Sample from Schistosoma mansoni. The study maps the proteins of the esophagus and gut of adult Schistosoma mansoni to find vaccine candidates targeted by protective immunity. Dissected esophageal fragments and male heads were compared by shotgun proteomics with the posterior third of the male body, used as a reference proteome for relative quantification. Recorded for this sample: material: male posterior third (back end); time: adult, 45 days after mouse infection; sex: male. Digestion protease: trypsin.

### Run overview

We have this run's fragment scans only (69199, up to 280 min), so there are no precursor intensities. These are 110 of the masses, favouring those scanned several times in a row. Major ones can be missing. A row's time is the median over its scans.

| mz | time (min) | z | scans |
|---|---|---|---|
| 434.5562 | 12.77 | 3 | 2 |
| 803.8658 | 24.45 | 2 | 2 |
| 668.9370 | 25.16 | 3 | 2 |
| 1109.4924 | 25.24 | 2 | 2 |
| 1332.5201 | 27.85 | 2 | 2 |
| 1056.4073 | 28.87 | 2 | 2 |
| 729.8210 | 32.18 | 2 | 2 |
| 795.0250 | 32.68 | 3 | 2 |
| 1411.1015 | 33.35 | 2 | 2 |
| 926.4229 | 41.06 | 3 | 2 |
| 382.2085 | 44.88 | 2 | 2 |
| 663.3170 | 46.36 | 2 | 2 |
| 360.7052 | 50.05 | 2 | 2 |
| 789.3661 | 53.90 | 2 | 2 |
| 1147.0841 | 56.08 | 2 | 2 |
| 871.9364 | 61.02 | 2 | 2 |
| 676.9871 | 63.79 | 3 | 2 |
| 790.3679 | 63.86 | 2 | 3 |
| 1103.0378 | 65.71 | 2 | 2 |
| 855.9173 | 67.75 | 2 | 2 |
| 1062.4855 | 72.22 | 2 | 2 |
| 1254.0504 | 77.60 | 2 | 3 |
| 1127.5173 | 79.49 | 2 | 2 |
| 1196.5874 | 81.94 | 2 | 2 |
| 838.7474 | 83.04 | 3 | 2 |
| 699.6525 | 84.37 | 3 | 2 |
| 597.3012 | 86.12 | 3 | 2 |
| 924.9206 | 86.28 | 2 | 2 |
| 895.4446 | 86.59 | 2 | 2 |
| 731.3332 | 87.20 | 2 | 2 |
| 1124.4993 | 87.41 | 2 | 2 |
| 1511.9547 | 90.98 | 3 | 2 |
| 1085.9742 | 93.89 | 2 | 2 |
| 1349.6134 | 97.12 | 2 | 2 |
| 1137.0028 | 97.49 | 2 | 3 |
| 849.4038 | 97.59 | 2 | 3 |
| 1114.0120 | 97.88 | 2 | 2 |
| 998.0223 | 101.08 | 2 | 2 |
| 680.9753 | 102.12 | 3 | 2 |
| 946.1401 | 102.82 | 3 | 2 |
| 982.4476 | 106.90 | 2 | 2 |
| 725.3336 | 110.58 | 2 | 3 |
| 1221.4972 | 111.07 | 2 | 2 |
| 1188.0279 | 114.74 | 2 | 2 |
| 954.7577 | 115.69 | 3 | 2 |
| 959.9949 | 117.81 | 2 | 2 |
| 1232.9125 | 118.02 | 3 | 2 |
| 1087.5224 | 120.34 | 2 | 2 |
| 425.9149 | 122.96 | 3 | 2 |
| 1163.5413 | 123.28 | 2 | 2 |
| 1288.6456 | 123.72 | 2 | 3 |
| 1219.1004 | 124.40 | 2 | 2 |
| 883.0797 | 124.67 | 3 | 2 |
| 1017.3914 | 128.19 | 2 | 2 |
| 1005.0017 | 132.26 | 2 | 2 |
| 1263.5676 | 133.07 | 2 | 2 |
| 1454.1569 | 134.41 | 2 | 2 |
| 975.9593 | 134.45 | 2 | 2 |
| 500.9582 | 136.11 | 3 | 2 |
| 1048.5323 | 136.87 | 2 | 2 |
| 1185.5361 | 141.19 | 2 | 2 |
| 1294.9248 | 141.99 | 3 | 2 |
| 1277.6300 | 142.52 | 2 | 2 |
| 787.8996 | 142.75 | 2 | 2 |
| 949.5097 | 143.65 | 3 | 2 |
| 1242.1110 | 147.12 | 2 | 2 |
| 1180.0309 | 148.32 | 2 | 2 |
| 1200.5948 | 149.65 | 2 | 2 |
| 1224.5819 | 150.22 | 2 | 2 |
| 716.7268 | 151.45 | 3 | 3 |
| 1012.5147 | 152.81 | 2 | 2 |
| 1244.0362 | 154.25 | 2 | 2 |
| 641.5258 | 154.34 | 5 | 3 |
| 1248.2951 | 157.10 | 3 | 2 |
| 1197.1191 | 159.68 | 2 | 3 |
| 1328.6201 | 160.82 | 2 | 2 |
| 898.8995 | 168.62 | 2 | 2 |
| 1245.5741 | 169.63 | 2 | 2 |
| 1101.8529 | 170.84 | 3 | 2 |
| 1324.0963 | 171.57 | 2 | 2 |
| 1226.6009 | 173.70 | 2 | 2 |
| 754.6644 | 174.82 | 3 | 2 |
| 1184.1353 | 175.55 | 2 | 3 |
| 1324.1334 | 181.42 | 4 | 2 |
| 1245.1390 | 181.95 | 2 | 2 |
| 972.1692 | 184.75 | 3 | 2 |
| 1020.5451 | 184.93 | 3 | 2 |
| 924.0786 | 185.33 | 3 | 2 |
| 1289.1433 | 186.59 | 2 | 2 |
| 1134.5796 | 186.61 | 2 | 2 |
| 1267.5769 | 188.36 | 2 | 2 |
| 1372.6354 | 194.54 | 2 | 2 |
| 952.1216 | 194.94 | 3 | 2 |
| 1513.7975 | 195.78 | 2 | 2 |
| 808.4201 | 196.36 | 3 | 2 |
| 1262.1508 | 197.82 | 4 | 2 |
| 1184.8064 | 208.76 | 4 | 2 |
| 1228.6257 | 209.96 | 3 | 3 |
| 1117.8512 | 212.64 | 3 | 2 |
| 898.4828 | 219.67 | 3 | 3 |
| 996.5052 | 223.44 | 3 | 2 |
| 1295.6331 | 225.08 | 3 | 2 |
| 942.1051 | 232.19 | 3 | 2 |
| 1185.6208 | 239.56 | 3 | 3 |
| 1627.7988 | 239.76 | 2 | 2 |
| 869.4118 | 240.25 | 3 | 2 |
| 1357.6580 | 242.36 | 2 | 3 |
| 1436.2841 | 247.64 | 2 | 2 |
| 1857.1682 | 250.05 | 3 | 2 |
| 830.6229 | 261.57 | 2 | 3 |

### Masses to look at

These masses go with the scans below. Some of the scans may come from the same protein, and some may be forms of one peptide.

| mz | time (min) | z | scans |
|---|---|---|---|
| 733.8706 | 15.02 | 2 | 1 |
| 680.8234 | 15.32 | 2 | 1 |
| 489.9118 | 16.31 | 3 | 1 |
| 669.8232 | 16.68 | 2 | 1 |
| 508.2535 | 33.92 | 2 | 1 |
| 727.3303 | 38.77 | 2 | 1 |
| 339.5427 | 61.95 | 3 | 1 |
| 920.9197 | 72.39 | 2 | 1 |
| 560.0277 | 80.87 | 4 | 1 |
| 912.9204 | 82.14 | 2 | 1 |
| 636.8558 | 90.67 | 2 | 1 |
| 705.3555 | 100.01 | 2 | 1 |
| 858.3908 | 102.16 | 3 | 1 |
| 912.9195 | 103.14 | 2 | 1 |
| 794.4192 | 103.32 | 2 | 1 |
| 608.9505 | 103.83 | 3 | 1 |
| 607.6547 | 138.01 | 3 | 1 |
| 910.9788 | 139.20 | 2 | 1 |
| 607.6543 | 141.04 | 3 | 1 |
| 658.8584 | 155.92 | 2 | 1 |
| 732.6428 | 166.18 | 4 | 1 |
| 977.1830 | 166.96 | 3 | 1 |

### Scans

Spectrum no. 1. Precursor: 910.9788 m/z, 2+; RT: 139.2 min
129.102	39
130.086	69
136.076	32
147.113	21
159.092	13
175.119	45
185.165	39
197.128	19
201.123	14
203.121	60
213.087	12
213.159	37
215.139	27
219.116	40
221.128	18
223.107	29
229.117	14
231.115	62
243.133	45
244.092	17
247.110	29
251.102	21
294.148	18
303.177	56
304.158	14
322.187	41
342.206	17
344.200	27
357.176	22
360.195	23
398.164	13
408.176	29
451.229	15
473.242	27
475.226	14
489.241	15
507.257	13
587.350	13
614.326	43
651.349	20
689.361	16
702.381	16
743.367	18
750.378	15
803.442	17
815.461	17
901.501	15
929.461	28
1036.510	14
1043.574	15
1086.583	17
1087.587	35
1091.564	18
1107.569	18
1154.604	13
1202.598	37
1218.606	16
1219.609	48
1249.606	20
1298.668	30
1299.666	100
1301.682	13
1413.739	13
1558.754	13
Top hit: MVLELQDLLDKTQM[+15.9949]K
Match confidence: secure
Fragment annotation: 129.102 y1-18 | 130.086 y1-17 | 147.113 y1 | 203.121 a2 | 231.115 b2 | 294.148 y2 | 344.200 b3 | 357.176 internal LQD | 473.242 b4 | 587.350 y5-64 | 651.349 y5 | 702.381 y6-64 | 815.461 y7-64 | 1043.574 y9-64 | 1107.569 y9 | 1218.606 y10-17

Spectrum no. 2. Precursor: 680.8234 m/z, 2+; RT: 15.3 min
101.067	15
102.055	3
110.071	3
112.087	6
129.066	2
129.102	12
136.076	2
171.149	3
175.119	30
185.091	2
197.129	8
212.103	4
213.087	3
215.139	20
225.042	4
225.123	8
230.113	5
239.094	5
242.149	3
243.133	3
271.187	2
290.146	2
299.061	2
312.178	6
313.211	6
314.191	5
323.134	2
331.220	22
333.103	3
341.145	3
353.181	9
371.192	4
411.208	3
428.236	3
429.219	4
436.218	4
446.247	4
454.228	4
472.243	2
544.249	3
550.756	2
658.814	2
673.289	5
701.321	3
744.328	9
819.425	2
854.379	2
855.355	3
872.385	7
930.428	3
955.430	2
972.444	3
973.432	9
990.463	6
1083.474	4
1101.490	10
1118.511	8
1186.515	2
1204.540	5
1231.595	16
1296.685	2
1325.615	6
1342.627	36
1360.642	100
Top hit: ELQTQAEDDRR
Match confidence: secure
Fragment annotation: 102.055 a1 | 112.087 imm. R-17 | 175.119 y1 | 212.103 internal QT-18 | 215.139 a2 | 225.123 b2-18 | 230.113 internal QT | 242.149 internal LQ | 243.133 b2 | 313.211 y2-18 | 314.191 y2-17 | 331.220 y2 | 353.181 b3-18 | 371.192 b3 | 428.236 y3-18 | 429.219 y3-17 | 446.247 y3 | 454.228 b4-18 | 472.243 b4 | 544.249 y4-17 | 550.756 y9-18^2 | 673.289 y5-17 | 744.328 y6-17 | 872.385 y7-17 | 972.444 y8-18 | 973.432 y8-17 | 990.463 y8 | 1101.490 y9-17 | 1118.511 y9 | 1186.515 b10 | 1231.595 y10 | 1360.642 precursor

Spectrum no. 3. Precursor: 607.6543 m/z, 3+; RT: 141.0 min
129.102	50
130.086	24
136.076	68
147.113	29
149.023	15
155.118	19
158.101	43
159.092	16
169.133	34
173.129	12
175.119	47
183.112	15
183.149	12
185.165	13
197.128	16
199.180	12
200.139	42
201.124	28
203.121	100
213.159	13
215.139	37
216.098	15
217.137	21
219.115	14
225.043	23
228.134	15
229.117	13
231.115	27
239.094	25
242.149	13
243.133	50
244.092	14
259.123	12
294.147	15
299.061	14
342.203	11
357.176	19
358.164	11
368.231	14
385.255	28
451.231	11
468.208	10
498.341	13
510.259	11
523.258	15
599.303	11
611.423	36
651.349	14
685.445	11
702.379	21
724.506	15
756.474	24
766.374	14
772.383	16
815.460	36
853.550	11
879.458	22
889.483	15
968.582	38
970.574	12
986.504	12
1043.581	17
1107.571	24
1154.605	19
Same neutral mass as scan 1, in a different charge state, but 2 min later. Shared peaks include that scan's b2, y1, y2, y5 and y9.
Top hit: MVLELQDLLDKTQM[+15.9949]K
Match confidence: secure
Fragment annotation: 129.102 y1-18 | 130.086 y1-17 | 147.113 y1 | 203.121 a2 | 231.115 b2 | 294.147 y2 | 523.258 y4 | 651.349 y5 | 702.379 y6-64 | 766.374 y6 | 815.460 y7-64 | 879.458 y7 | 1107.571 y9

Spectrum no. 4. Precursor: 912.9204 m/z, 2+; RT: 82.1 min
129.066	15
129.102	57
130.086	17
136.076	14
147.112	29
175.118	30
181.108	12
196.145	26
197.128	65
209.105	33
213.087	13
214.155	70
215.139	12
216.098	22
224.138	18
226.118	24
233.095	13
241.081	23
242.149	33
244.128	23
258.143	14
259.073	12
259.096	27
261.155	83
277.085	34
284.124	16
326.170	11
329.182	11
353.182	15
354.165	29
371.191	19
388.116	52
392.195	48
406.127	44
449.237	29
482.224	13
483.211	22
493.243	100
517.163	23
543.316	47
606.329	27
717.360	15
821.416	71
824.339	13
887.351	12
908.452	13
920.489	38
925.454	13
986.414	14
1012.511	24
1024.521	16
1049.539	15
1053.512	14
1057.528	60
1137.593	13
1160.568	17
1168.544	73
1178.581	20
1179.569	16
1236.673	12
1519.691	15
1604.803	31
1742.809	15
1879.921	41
Top hit: QLEEM[+15.9949]EEVSQITMNK
Match confidence: secure
Fragment annotation: 129.102 y1-18 | 130.086 y1-17 | 147.112 y1 | 197.128 internal IT-18 | 214.155 a2 | 215.139 internal IT | 216.098 internal SQ | 224.138 b2-18 | 233.095 internal TM | 242.149 b2 | 244.128 y2-17 | 259.073 internal EM[+15.9949]-18 | 261.155 y2 | 277.085 internal EM[+15.9949] | 329.182 internal SQI | 353.182 b3-18 | 354.165 b3-17 | 371.191 b3 | 388.116 internal EEM[+15.9949]-18 | 392.195 y3 | 406.127 internal EEM[+15.9949] | 482.224 b4-18 | 483.211 b4-17 | 493.243 y4 | 606.329 y5 | 717.360 y6-17 | 821.416 y7 | 887.351 b7-18 | 920.489 y8 | 986.414 b8-18 | 1160.568 y10-18 | 1519.691 y13-64

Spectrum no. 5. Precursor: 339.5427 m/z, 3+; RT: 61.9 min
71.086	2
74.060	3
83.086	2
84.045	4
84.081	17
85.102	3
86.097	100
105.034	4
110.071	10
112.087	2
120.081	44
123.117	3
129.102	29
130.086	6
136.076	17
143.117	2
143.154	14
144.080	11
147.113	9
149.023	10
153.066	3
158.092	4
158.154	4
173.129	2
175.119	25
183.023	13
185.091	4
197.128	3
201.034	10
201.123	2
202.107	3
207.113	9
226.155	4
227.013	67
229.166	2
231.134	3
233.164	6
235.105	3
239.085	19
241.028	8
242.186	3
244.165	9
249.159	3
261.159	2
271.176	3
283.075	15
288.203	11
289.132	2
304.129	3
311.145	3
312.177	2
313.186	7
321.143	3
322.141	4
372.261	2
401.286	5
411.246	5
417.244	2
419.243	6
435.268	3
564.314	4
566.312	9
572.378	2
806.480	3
Top hit: LPSFSLKPK
Match confidence: secure
Fragment annotation: 74.060 y1^2 | 84.081 imm. K-17 | 86.097 imm. L/I | 120.081 imm. F | 129.102 y1-18 | 130.086 y1-17 | 147.113 y1 | 226.155 y2-18 | 244.165 y2 | 304.129 internal SFS-18 | 322.141 internal SFS | 372.261 y3 | 572.378 y5 | 806.480 y7

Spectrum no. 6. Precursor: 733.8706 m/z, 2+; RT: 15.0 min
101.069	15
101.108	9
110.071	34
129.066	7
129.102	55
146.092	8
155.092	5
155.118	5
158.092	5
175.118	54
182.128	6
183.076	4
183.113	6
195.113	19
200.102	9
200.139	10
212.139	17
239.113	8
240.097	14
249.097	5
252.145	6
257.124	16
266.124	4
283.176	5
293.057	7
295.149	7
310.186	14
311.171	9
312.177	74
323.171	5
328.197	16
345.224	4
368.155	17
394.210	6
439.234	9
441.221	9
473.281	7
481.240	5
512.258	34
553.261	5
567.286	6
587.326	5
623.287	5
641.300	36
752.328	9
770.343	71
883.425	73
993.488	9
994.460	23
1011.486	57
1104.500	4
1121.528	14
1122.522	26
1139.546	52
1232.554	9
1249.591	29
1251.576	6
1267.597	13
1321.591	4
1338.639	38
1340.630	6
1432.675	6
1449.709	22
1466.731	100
Top hit: KAQQQIEEAEHR
Match confidence: secure
Fragment annotation: 101.108 a1 | 110.071 imm. H | 158.092 y1-17 | 175.118 y1 | 182.128 b2-18 | 183.113 b2-17 | 200.102 internal AQ | 200.139 b2 | 257.124 internal QQ | 295.149 y2-17 | 310.186 b3-18 | 311.171 b3-17 | 312.177 y2 | 328.197 b3 | 439.234 b4-17 | 441.221 y3 | 512.258 y4 | 567.286 b5-17 | 623.287 y5-18 | 641.300 y5 | 752.328 y6-18 | 770.343 y6 | 883.425 y7 | 994.460 y8-17 | 1011.486 y8 | 1121.528 y9-18 | 1122.522 y9-17 | 1139.546 y9 | 1249.591 y10-18 | 1267.597 y10 | 1338.639 y11 | 1466.731 precursor

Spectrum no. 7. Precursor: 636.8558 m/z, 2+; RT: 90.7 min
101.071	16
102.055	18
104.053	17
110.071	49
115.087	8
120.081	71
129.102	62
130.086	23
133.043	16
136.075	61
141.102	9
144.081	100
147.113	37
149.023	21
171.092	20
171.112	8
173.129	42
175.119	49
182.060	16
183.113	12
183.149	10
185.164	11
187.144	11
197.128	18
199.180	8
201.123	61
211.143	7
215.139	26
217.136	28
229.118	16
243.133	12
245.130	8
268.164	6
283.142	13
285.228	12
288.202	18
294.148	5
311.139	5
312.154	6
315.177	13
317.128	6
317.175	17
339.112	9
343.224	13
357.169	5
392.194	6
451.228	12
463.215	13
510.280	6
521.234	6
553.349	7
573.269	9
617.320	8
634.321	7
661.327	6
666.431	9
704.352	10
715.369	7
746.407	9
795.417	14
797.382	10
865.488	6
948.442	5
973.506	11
Top hit: LTAQITVLEER
Match confidence: probable
Fragment annotation: 101.071 imm. Q | 102.055 imm. E | 175.119 y1 | 187.144 a2 | 197.128 b2-18 | 215.139 b2 | 268.164 b3-18 | 746.407 y6

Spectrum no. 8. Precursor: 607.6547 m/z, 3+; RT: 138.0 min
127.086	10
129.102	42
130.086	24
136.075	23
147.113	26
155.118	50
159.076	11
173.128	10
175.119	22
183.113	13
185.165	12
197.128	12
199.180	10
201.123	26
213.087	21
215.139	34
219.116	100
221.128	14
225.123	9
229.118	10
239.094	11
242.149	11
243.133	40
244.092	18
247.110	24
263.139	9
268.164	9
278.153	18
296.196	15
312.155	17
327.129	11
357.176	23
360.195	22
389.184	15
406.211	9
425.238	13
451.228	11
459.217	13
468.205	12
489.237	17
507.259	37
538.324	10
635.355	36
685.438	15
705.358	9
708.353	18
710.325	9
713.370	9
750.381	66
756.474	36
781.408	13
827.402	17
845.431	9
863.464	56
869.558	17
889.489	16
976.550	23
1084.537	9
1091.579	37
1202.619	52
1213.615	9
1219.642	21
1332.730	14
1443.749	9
Top hit: M[+15.9949]VLELQDLLDKTQMK
Match confidence: secure
Fragment annotation: 129.102 y1-18 | 130.086 y1-17 | 147.113 y1 | 183.113 b2-64 | 201.123 internal DL-28 | 215.139 internal LE-28 | 219.116 a2 | 225.123 internal LE-18 | 229.118 internal DL | 242.149 internal LQ | 243.133 internal LE | 244.092 internal QD | 247.110 b2 | 278.153 y2 | 296.196 b3-64 | 357.176 internal LQD | 360.195 b3 | 389.184 y3-17 | 406.211 y3 | 425.238 b4-64 | 489.237 b4 | 507.259 y4 | 538.324 b5-64 | 635.355 y5 | 750.381 y6 | 781.408 b7-64 | 827.402 b7-18 | 863.464 y7 | 976.550 y8 | 1091.579 y9 | 1219.642 y10 | 1332.730 y11 | 1443.749 y12-18

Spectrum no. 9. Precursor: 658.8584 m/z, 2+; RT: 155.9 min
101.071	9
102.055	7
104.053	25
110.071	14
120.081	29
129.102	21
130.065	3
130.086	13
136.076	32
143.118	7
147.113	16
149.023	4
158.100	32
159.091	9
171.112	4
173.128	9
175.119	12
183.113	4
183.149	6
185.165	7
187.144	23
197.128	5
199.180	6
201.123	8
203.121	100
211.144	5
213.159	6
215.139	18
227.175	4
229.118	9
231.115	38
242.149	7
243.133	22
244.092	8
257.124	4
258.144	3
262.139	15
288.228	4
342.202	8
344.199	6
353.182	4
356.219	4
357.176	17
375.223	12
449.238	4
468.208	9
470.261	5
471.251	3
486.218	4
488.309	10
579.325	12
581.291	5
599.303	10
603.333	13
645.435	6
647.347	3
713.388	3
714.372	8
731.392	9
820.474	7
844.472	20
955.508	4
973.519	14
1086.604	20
Compared with scan 3, this peptide measures about 504.24 Da lighter. The peaks in common include that scan's b2 and y1. Shifted by that mass: scan 3's y6 to 262.139 (y2 here), y7 to 375.223 (y3 here), y9 to 603.333 (y5 here).
Top hit: MVLELQDLLDK
Match confidence: secure
Fragment annotation: 101.071 imm. Q | 102.055 imm. E | 104.053 imm. M | 129.102 y1-18 | 130.086 y1-17 | 147.113 y1 | 185.165 internal VL-28 | 199.180 internal LL-28 | 201.123 internal DL-28 | 203.121 a2 | 213.159 internal VL | 215.139 internal LE-28 | 227.175 internal LL | 229.118 internal DL | 231.115 b2 | 242.149 internal LQ | 243.133 internal LE | 244.092 internal QD | 262.139 y2 | 342.202 internal VLE | 344.199 b3 | 356.219 internal LEL | 357.176 internal LQD | 375.223 y3 | 470.261 internal LQDL | 486.218 internal ELQD | 488.309 y4 | 603.333 y5 | 713.388 y6-18 | 731.392 y6 | 844.472 y7 | 955.508 y8-18 | 973.519 y8 | 1086.604 y9

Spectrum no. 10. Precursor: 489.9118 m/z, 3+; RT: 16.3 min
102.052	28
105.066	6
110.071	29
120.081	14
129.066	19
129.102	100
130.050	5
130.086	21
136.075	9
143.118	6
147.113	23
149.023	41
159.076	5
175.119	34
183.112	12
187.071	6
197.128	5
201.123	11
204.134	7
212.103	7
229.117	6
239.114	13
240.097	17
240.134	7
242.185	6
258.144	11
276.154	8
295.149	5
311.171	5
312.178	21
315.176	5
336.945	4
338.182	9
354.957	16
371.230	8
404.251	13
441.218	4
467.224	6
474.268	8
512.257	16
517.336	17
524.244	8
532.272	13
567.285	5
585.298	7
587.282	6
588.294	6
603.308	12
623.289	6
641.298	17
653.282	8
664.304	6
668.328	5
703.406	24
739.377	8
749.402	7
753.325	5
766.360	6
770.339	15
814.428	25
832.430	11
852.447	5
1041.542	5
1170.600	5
Top hit: KAQQQ[+0.9840]IEEAEHR
Match confidence: uncertain
Runners-up: KAQQ[+0.9840]QIEEAEHR [uncertain]; KAQ[+0.9840]QQIEEAEHR [outside chance]
Positional isomers that this scan does not fully resolve.
Fragment annotation for the first candidate: 110.071 imm. H | 175.119 y1 | 183.112 b2-17 | 295.149 y2-17 | 311.171 b3-17 | 312.178 y2 | 441.218 y3 | 512.257 y4 | 567.285 b5-18 | 585.298 b5 | 623.289 y5-18 | 641.298 y5 | 770.339 y6

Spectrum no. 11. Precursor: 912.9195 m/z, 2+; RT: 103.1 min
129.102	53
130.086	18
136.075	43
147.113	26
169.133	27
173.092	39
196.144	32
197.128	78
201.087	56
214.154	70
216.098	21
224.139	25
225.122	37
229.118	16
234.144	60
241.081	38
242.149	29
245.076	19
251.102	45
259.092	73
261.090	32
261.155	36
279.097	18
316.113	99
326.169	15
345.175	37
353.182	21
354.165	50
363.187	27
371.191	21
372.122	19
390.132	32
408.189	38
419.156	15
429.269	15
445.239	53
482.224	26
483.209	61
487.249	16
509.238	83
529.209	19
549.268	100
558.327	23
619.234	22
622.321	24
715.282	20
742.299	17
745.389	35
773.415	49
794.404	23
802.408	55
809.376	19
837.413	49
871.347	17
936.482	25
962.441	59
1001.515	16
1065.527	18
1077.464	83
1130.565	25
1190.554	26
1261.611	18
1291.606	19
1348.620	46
Same precursor as scan 4, but 21 min later. A modification may sit on another residue here, which would move the fragments between the two sites. Shared peaks include that scan's b2, b3, y1 and y2.
Top hit: QLEEMEEVSQITM[+15.9949]NK
Match confidence: secure
Fragment annotation: 129.102 y1-18 | 130.086 y1-17 | 147.113 y1 | 214.154 a2 | 224.139 b2-18 | 225.122 b2-17 | 242.149 b2 | 261.155 y2 | 353.182 b3-18 | 354.165 b3-17 | 371.191 b3 | 372.122 internal EEM-18 | 390.132 internal EEM | 408.189 y3 | 445.239 y4-64 | 482.224 b4-18 | 483.209 b4-17 | 509.238 y4 | 558.327 y5-64 | 622.321 y5 | 742.299 b6-18 | 773.415 y7-64 | 837.413 y7 | 871.347 b7-18 | 936.482 y8 | 1065.527 y9 | 1130.565 y10-64 | 1261.611 y11-64
Likely also present: AEDYGTIDC[+57.0215]GPVWESK [z=2] - 201.087 b2 | 234.144 y2 | 316.113 b3 | 363.187 y3 | 549.268 y4 | 745.389 y6 | 802.408 y7 | 962.441 y8 | 1077.464 y9 | 1190.554 y10 | 1348.620 y12

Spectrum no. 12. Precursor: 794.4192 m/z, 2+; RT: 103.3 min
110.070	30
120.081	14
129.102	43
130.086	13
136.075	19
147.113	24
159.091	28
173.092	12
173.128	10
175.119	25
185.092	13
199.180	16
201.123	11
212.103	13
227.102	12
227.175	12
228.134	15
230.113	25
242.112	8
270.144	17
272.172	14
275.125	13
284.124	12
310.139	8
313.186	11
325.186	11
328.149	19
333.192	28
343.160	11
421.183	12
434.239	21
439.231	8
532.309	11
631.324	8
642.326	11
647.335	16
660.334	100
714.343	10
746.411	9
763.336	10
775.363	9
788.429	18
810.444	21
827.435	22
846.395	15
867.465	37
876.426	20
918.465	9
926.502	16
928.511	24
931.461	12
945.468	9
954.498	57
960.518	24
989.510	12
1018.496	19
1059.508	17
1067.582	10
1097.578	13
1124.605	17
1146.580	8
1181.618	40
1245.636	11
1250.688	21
Top hit: TAGLGGLSGPEAALAM[+15.9949]R
Match confidence: probable
Fragment annotation: 173.092 b2 | 175.119 y1 | 212.103 b3-18 | 230.113 b3 | 325.186 b4-18 | 439.231 b6-18 | 631.324 y6-17 | 810.444 y8-64 | 867.465 y9-64 | 931.461 y9 | 954.498 y10-64 | 1018.496 y10 | 1067.582 y11-64 | 1124.605 y12-64 | 1181.618 y13-64

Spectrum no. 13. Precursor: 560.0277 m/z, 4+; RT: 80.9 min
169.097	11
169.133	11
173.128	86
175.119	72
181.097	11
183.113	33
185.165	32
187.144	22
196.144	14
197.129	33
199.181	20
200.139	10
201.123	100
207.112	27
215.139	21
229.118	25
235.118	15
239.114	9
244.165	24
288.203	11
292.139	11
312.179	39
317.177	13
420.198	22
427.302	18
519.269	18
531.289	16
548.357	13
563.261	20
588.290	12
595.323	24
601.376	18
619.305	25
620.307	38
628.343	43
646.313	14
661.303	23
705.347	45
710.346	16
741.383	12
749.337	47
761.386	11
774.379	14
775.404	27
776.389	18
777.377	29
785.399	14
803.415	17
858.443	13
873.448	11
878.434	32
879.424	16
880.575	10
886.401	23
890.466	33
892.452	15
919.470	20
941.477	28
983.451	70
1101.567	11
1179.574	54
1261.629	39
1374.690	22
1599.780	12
Top hit: EVIEPAPGHQPVPHWVC[+57.0215]ER
Match confidence: probable
Fragment annotation: 175.119 y1 | 201.123 a2 | 229.118 b2 | 292.139 internal PGH | 420.198 internal PGHQ | 563.261 y4 | 588.290 internal PAPGHQ | 749.337 y5 | 775.404 b8-18 | 886.401 y6 | 983.451 y7 | 1179.574 y9

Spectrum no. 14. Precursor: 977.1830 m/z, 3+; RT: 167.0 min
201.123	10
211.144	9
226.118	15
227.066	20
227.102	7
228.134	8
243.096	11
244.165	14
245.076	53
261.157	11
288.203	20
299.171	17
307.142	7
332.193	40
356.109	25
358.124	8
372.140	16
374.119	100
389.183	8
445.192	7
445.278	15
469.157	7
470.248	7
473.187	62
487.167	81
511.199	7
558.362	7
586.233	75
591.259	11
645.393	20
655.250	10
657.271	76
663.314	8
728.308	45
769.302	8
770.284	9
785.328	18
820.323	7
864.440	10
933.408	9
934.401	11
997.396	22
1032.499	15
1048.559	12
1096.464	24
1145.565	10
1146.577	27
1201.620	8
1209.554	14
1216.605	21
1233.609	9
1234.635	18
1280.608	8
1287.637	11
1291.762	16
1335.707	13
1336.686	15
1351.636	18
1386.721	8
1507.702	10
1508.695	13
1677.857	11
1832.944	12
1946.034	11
Top hit: GQILDPGSTILGVN[+0.9840]QVTWALHSAVHSAR at M+1
Match confidence: uncertain
Runners-up: GQILDPGSTILGVNQVTWALHSAVHSAR at M+2 [outside chance]; GQILDPGSTILGVNQ[+0.9840]VTWALHSAVHSAR at M+1 [outside chance]
Either deamidation, or the instrument picked a heavier isotope.
Fragment annotation for the first candidate: 299.171 b3 | 470.248 y4 | 864.440 y8 | 1048.559 y10 | 1201.620 y23^2 | 1234.635 y11 | 1335.707 y12 | 1677.857 y15

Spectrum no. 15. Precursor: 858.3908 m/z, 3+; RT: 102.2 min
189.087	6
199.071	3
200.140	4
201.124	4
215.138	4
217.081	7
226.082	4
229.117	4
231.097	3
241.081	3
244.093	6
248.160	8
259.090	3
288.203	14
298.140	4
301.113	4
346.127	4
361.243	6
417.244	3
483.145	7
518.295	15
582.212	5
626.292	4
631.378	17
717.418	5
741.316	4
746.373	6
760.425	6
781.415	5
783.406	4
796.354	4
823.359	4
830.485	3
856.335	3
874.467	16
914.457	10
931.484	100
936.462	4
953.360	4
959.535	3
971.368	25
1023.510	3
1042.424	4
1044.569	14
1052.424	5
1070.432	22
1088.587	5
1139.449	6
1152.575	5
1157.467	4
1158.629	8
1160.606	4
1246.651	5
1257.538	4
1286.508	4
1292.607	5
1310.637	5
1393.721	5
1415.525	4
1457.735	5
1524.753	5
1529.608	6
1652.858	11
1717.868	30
Top hit: STSNVHDDDVSEENIGNEITEIR
Match confidence: secure
Fragment annotation: 189.087 b2 | 199.071 internal SE-18 | 215.138 internal IT | 217.081 internal SE | 226.082 internal EN-18 | 231.097 internal TE | 241.081 internal EE-18 | 244.093 internal EN | 259.090 internal EE | 288.203 y2 | 301.113 internal GNE | 346.127 internal SEE | 417.244 y3 | 483.145 internal HDDD | 518.295 y4 | 626.292 b6 | 631.378 y5 | 741.316 b7 | 760.425 y6 | 856.335 b8 | 874.467 y7 | 914.457 y8-17 | 931.484 y8 | 953.360 b9-18 | 971.368 b9 | 1044.569 y9 | 1052.424 b10-18 | 1070.432 b10 | 1139.449 b11-18 | 1157.467 b11 | 1158.629 y10 | 1286.508 b12 | 1529.608 b14

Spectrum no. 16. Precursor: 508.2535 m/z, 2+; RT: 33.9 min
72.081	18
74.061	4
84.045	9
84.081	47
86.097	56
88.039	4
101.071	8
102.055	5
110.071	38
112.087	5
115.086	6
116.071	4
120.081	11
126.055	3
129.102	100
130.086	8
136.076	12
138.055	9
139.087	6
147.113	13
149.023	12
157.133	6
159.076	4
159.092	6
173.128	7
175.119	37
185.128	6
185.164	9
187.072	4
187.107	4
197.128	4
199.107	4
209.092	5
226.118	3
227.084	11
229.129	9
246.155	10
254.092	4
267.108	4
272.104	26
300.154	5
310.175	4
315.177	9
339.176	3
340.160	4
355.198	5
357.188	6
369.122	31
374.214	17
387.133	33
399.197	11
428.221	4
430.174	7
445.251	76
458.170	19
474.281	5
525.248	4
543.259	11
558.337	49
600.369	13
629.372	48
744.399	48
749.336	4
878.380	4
Top hit: C[+39.9949]KDALAQAR
Match confidence: favoured
Fragment annotation: 84.045 imm. Q-17 | 84.081 imm. K-17 | 86.097 imm. L/I | 88.039 imm. D | 101.071 imm. Q | 112.087 imm. R-17 | 157.133 internal AL-28 | 159.076 internal DA-28 | 175.119 y1 | 185.128 internal AL | 187.072 internal DA | 229.129 y2-17 | 246.155 y2 | 254.092 b2-18 | 272.104 b2 | 300.154 internal DAL | 357.188 y3-17 | 369.122 b3-18 | 374.214 y3 | 387.133 b3 | 428.221 y4-17 | 430.174 a4 | 445.251 y4 | 458.170 b4 | 558.337 y5 | 629.372 y6 | 744.399 y7

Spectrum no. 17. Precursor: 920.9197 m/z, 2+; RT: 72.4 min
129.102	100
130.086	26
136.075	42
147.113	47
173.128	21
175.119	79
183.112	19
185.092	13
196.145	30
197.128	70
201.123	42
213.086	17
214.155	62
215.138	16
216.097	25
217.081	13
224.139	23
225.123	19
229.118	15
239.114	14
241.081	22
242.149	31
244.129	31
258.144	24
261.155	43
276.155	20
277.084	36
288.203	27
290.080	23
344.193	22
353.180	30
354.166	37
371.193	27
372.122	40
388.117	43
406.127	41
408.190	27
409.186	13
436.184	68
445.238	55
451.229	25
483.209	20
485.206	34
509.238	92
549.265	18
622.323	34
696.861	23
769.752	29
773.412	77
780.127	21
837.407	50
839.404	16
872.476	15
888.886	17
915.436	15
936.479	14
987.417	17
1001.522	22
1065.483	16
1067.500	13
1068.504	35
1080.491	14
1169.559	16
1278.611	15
Relative to scan 4, this peptide measures about 16.00 Da heavier. The peaks in common include that scan's b2, b3, y1 and y2. Shifted by that mass: that scan's y3 to 408.190, y4 to 509.238, y5 to 622.323, y7 to 837.407, y8 to 936.479.
Top hit: QLEEM[+15.9949]EEVSQITM[+15.9949]NK
Match confidence: secure
Fragment annotation: 129.102 y1-18 | 130.086 y1-17 | 147.113 y1 | 214.155 a2 | 224.139 b2-18 | 225.123 b2-17 | 242.149 b2 | 244.129 y2-17 | 261.155 y2 | 344.193 y3-64 | 353.180 b3-18 | 354.166 b3-17 | 371.193 b3 | 388.117 internal EEM[+15.9949]-18 | 406.127 internal EEM[+15.9949] | 408.190 y3 | 445.238 y4-64 | 483.209 b4-17 | 509.238 y4 | 622.323 y5 | 773.412 y7-64 | 837.407 y7 | 872.476 y8-64 | 936.479 y8 | 1001.522 y9-64

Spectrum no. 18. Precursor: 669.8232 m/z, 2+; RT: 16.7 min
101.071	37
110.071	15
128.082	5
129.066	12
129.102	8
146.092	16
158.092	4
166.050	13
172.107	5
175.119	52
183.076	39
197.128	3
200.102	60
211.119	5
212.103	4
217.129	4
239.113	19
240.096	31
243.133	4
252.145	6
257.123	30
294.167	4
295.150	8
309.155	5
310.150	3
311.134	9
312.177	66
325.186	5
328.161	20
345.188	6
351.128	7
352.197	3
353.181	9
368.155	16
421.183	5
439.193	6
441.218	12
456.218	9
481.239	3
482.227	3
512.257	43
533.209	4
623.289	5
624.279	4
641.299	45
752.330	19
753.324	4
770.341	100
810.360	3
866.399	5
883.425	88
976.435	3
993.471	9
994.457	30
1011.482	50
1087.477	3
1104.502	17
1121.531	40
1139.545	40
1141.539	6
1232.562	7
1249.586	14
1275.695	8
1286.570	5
Compared with scan 6, the neutral mass is about 128.09 Da lighter. Shared peaks include scan 6's y2, y3, y4, y5, y6, y7, y8 and y9. Shifted by that mass: scan 6's b3 to 200.102 (b2 here).
Top hit: AQQQIEEAEHR
Match confidence: secure
Fragment annotation: 101.071 imm. Q | 110.071 imm. H | 158.092 y1-17 | 172.107 a2 | 175.119 y1 | 183.076 b2-17 | 200.102 b2 | 243.133 internal IE | 257.123 internal QQ | 294.167 y2-18 | 295.150 y2-17 | 310.150 b3-18 | 311.134 b3-17 | 312.177 y2 | 328.161 b3 | 439.193 b4-17 | 441.218 y3 | 456.218 b4 | 512.257 y4 | 623.289 y5-18 | 641.299 y5 | 752.330 y6-18 | 770.341 y6 | 810.360 b7-17 | 866.399 y7-17 | 883.425 y7 | 993.471 y8-18 | 994.457 y8-17 | 1011.482 y8 | 1121.531 y9-18 | 1139.545 y9 | 1249.586 y10-18

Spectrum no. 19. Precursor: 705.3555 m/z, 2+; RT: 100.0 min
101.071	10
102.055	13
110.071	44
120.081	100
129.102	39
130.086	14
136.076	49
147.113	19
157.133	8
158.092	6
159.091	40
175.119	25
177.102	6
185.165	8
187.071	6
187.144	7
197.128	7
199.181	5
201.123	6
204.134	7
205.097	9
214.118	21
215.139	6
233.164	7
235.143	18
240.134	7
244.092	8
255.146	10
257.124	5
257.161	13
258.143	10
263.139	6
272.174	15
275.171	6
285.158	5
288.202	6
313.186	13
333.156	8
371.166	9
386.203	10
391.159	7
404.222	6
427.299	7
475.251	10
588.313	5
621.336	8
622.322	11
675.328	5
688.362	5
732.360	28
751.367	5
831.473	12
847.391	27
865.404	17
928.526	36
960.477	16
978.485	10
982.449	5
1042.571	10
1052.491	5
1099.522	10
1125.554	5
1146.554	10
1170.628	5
Top hit: VGGAFINEFAEQK
Match confidence: secure
Fragment annotation: 101.071 imm. Q | 102.055 imm. E | 120.081 imm. F | 129.102 a2 | 130.086 y1-17 | 147.113 y1 | 214.118 b3 | 257.161 y2-18 | 258.143 y2-17 | 275.171 y2 | 285.158 b4 | 333.156 internal GGAF | 386.203 y3-18 | 391.159 internal NEF | 475.251 y4 | 622.322 y5 | 751.367 y6 | 847.391 y7-18 | 865.404 y7 | 960.477 y8-18 | 978.485 y8 | 1125.554 y9
Likely also present: FGEESPYHQNPPLSVYPR [z=3] - 175.119 y1 | 205.097 b2 | 621.336 y5 | 831.473 y7 | 928.526 y8 | 1042.571 y9 | 1170.628 y10

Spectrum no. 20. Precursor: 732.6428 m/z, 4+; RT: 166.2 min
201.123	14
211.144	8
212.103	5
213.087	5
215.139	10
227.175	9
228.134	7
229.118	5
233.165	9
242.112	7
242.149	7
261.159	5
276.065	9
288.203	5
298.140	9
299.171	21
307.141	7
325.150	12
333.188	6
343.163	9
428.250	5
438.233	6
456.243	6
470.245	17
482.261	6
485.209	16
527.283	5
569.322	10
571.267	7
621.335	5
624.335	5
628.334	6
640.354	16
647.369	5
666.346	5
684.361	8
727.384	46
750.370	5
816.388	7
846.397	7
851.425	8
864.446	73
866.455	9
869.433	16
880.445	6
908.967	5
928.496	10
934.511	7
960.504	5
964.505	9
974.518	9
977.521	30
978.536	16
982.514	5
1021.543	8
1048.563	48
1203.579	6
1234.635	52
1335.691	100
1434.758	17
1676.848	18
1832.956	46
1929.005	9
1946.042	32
Top hit: GQILDPGSTILGVNQVTWALHSAVHSAR
Match confidence: secure
Fragment annotation: 201.123 internal VT | 213.087 internal DP | 215.139 internal TI | 227.175 internal IL | 228.134 internal QV | 229.118 internal LD | 242.112 internal PGS | 242.149 internal QI | 299.171 b3 | 333.188 y3 | 343.163 internal PGST | 456.243 internal PGSTI | 470.245 y4 | 527.283 b5 | 569.322 y5 | 624.335 b6 | 640.354 y6 | 727.384 y7 | 750.370 b8-18 | 851.425 b9-18 | 864.446 y8 | 869.433 b9 | 960.504 y9-17 | 964.505 b10-18 | 977.521 y9 | 982.514 b10 | 1021.543 y19-17^2 | 1048.563 y10 | 1234.635 y11 | 1335.691 y12 | 1434.758 y13 | 1676.848 y15 | 1832.956 y17 | 1929.005 y18-17 | 1946.042 y18

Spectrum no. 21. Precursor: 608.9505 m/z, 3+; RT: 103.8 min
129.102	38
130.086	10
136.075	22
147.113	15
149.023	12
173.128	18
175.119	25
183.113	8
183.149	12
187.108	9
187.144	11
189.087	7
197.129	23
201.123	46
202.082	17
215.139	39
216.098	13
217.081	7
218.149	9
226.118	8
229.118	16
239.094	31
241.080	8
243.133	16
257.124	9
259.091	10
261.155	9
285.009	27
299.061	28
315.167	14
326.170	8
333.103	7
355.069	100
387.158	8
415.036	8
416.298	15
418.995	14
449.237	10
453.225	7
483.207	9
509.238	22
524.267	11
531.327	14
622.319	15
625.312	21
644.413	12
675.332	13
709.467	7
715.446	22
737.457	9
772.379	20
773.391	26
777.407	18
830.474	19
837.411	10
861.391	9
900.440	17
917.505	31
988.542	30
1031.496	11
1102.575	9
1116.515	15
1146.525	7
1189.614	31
Same neutral mass as scan 11, at another charge. The peaks in common include that scan's y1, y2, y4, y5 and y7.
Top hit: QLEEMEEVSQITM[+15.9949]NK
Match confidence: probable
Fragment annotation: 129.102 y1-18 | 130.086 y1-17 | 147.113 y1 | 261.155 y2 | 483.207 b4-17 | 509.238 y4 | 622.319 y5 | 837.411 y7

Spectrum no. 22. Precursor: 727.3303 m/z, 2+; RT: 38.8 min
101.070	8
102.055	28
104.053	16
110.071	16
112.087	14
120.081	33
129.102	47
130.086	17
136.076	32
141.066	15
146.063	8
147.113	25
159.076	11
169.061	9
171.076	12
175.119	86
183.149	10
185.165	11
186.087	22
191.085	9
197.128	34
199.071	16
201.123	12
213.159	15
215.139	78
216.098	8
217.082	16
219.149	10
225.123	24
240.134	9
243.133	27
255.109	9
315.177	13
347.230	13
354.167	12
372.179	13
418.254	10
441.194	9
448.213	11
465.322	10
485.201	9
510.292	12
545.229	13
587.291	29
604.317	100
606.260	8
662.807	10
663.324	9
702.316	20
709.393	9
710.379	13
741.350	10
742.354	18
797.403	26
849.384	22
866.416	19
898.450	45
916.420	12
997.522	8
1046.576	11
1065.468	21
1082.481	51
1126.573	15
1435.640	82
Top hit: ELESEFDGESRR
Match confidence: secure
Fragment annotation: 102.055 a1 | 112.087 imm. R-17 | 120.081 imm. F | 175.119 y1 | 199.071 internal ES-18 | 215.139 a2 | 217.082 internal ES | 225.123 b2-18 | 243.133 b2 | 354.167 b3-18 | 372.179 b3 | 418.254 y3 | 441.194 b4-18 | 587.291 y5-17 | 604.317 y5 | 606.260 y10^2 | 662.807 y11^2 | 702.316 y6-17 | 849.384 y7-17 | 866.416 y7 | 1065.468 y9-17 | 1082.481 y9
Likely also present: ANTGNVTGTEYTVK [z=2] - 147.113 y1 | 186.087 b2 | 347.230 y3 | 510.292 y4 | 797.403 y7 | 898.450 y8 | 997.522 y9

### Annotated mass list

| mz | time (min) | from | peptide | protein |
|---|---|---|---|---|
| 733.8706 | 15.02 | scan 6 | KAQQQIEEAEHR | Paramyosin (P06198) |
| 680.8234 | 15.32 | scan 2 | ELQTQAEDDRR | Paramyosin (P06198) |
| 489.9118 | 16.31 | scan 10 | KAQQQ[+0.9840]IEEAEHR (site uncertain) | Paramyosin (P06198) |
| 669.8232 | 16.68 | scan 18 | AQQQIEEAEHR | Paramyosin (P06198) |
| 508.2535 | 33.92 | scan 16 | C[+39.9949]KDALAQAR (uncertain) | Paramyosin (P06198), if the peptide is right |
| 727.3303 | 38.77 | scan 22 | ELESEFDGESRR | Paramyosin (P06198) |
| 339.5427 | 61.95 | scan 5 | LPSFSLKPK | Adducin related protein (A0A3Q0KCL7) |
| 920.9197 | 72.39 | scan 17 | QLEEM[+15.9949]EEVSQITM[+15.9949]NK | Paramyosin (P06198) |
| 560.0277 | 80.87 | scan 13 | EVIEPAPGHQPVPHWVC[+57.0215]ER | Adducin related protein (A0A3Q0KCL7) |
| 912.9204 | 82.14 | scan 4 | QLEEM[+15.9949]EEVSQITMNK | Paramyosin (P06198) |
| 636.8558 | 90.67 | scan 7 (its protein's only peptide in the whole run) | LTAQITVLEER | Putative rab (A0A3Q0KCU2) (rests on one peptide) |
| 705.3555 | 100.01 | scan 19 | VGGAFINEFAEQK | Aspartate aminotransferase (A0A3Q0KGY5) |
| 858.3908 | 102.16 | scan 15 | STSNVHDDDVSEENIGNEITEIR | Putative thioredoxin-like protein (A0A3Q0KH02) |
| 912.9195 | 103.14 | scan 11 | QLEEMEEVSQITM[+15.9949]NK | Paramyosin (P06198) |
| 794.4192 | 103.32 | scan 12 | TAGLGGLSGPEAALAM[+15.9949]R | Adducin related protein (A0A3Q0KCL7) |
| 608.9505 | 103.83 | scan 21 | QLEEMEEVSQITM[+15.9949]NK | Paramyosin (P06198) |
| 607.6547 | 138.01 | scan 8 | M[+15.9949]VLELQDLLDKTQMK | Paramyosin (P06198) |
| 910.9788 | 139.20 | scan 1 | MVLELQDLLDKTQM[+15.9949]K | Paramyosin (P06198) |
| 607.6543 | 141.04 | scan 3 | MVLELQDLLDKTQM[+15.9949]K | Paramyosin (P06198) |
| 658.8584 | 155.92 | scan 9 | MVLELQDLLDK | Paramyosin (P06198) |
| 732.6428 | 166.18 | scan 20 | GQILDPGSTILGVNQVTWALHSAVHSAR | Adducin related protein (A0A3Q0KCL7) |
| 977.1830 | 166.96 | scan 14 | GQILDPGSTILGVN[+0.9840]QVTWALHSAVHSAR at M+1 (uncertain) | Adducin related protein (A0A3Q0KCL7) |

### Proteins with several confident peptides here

- Scans 1, 2, 3, 4, 6, 8, 9, 10, 11, 17, 18, 21 and 22: 7 peptides of Paramyosin (P06198). These scans cover residues 738-749, 766-791, 798-812 and 815-826 of its 866 residues. Scan 16 may belong here too.
- Scans 5, 12, 13, 14 and 20: 4 peptides of Adducin related protein (A0A3Q0KCL7). These scans cover residues 198-225, 366-382, 527-545 and 834-842 of its 848 residues.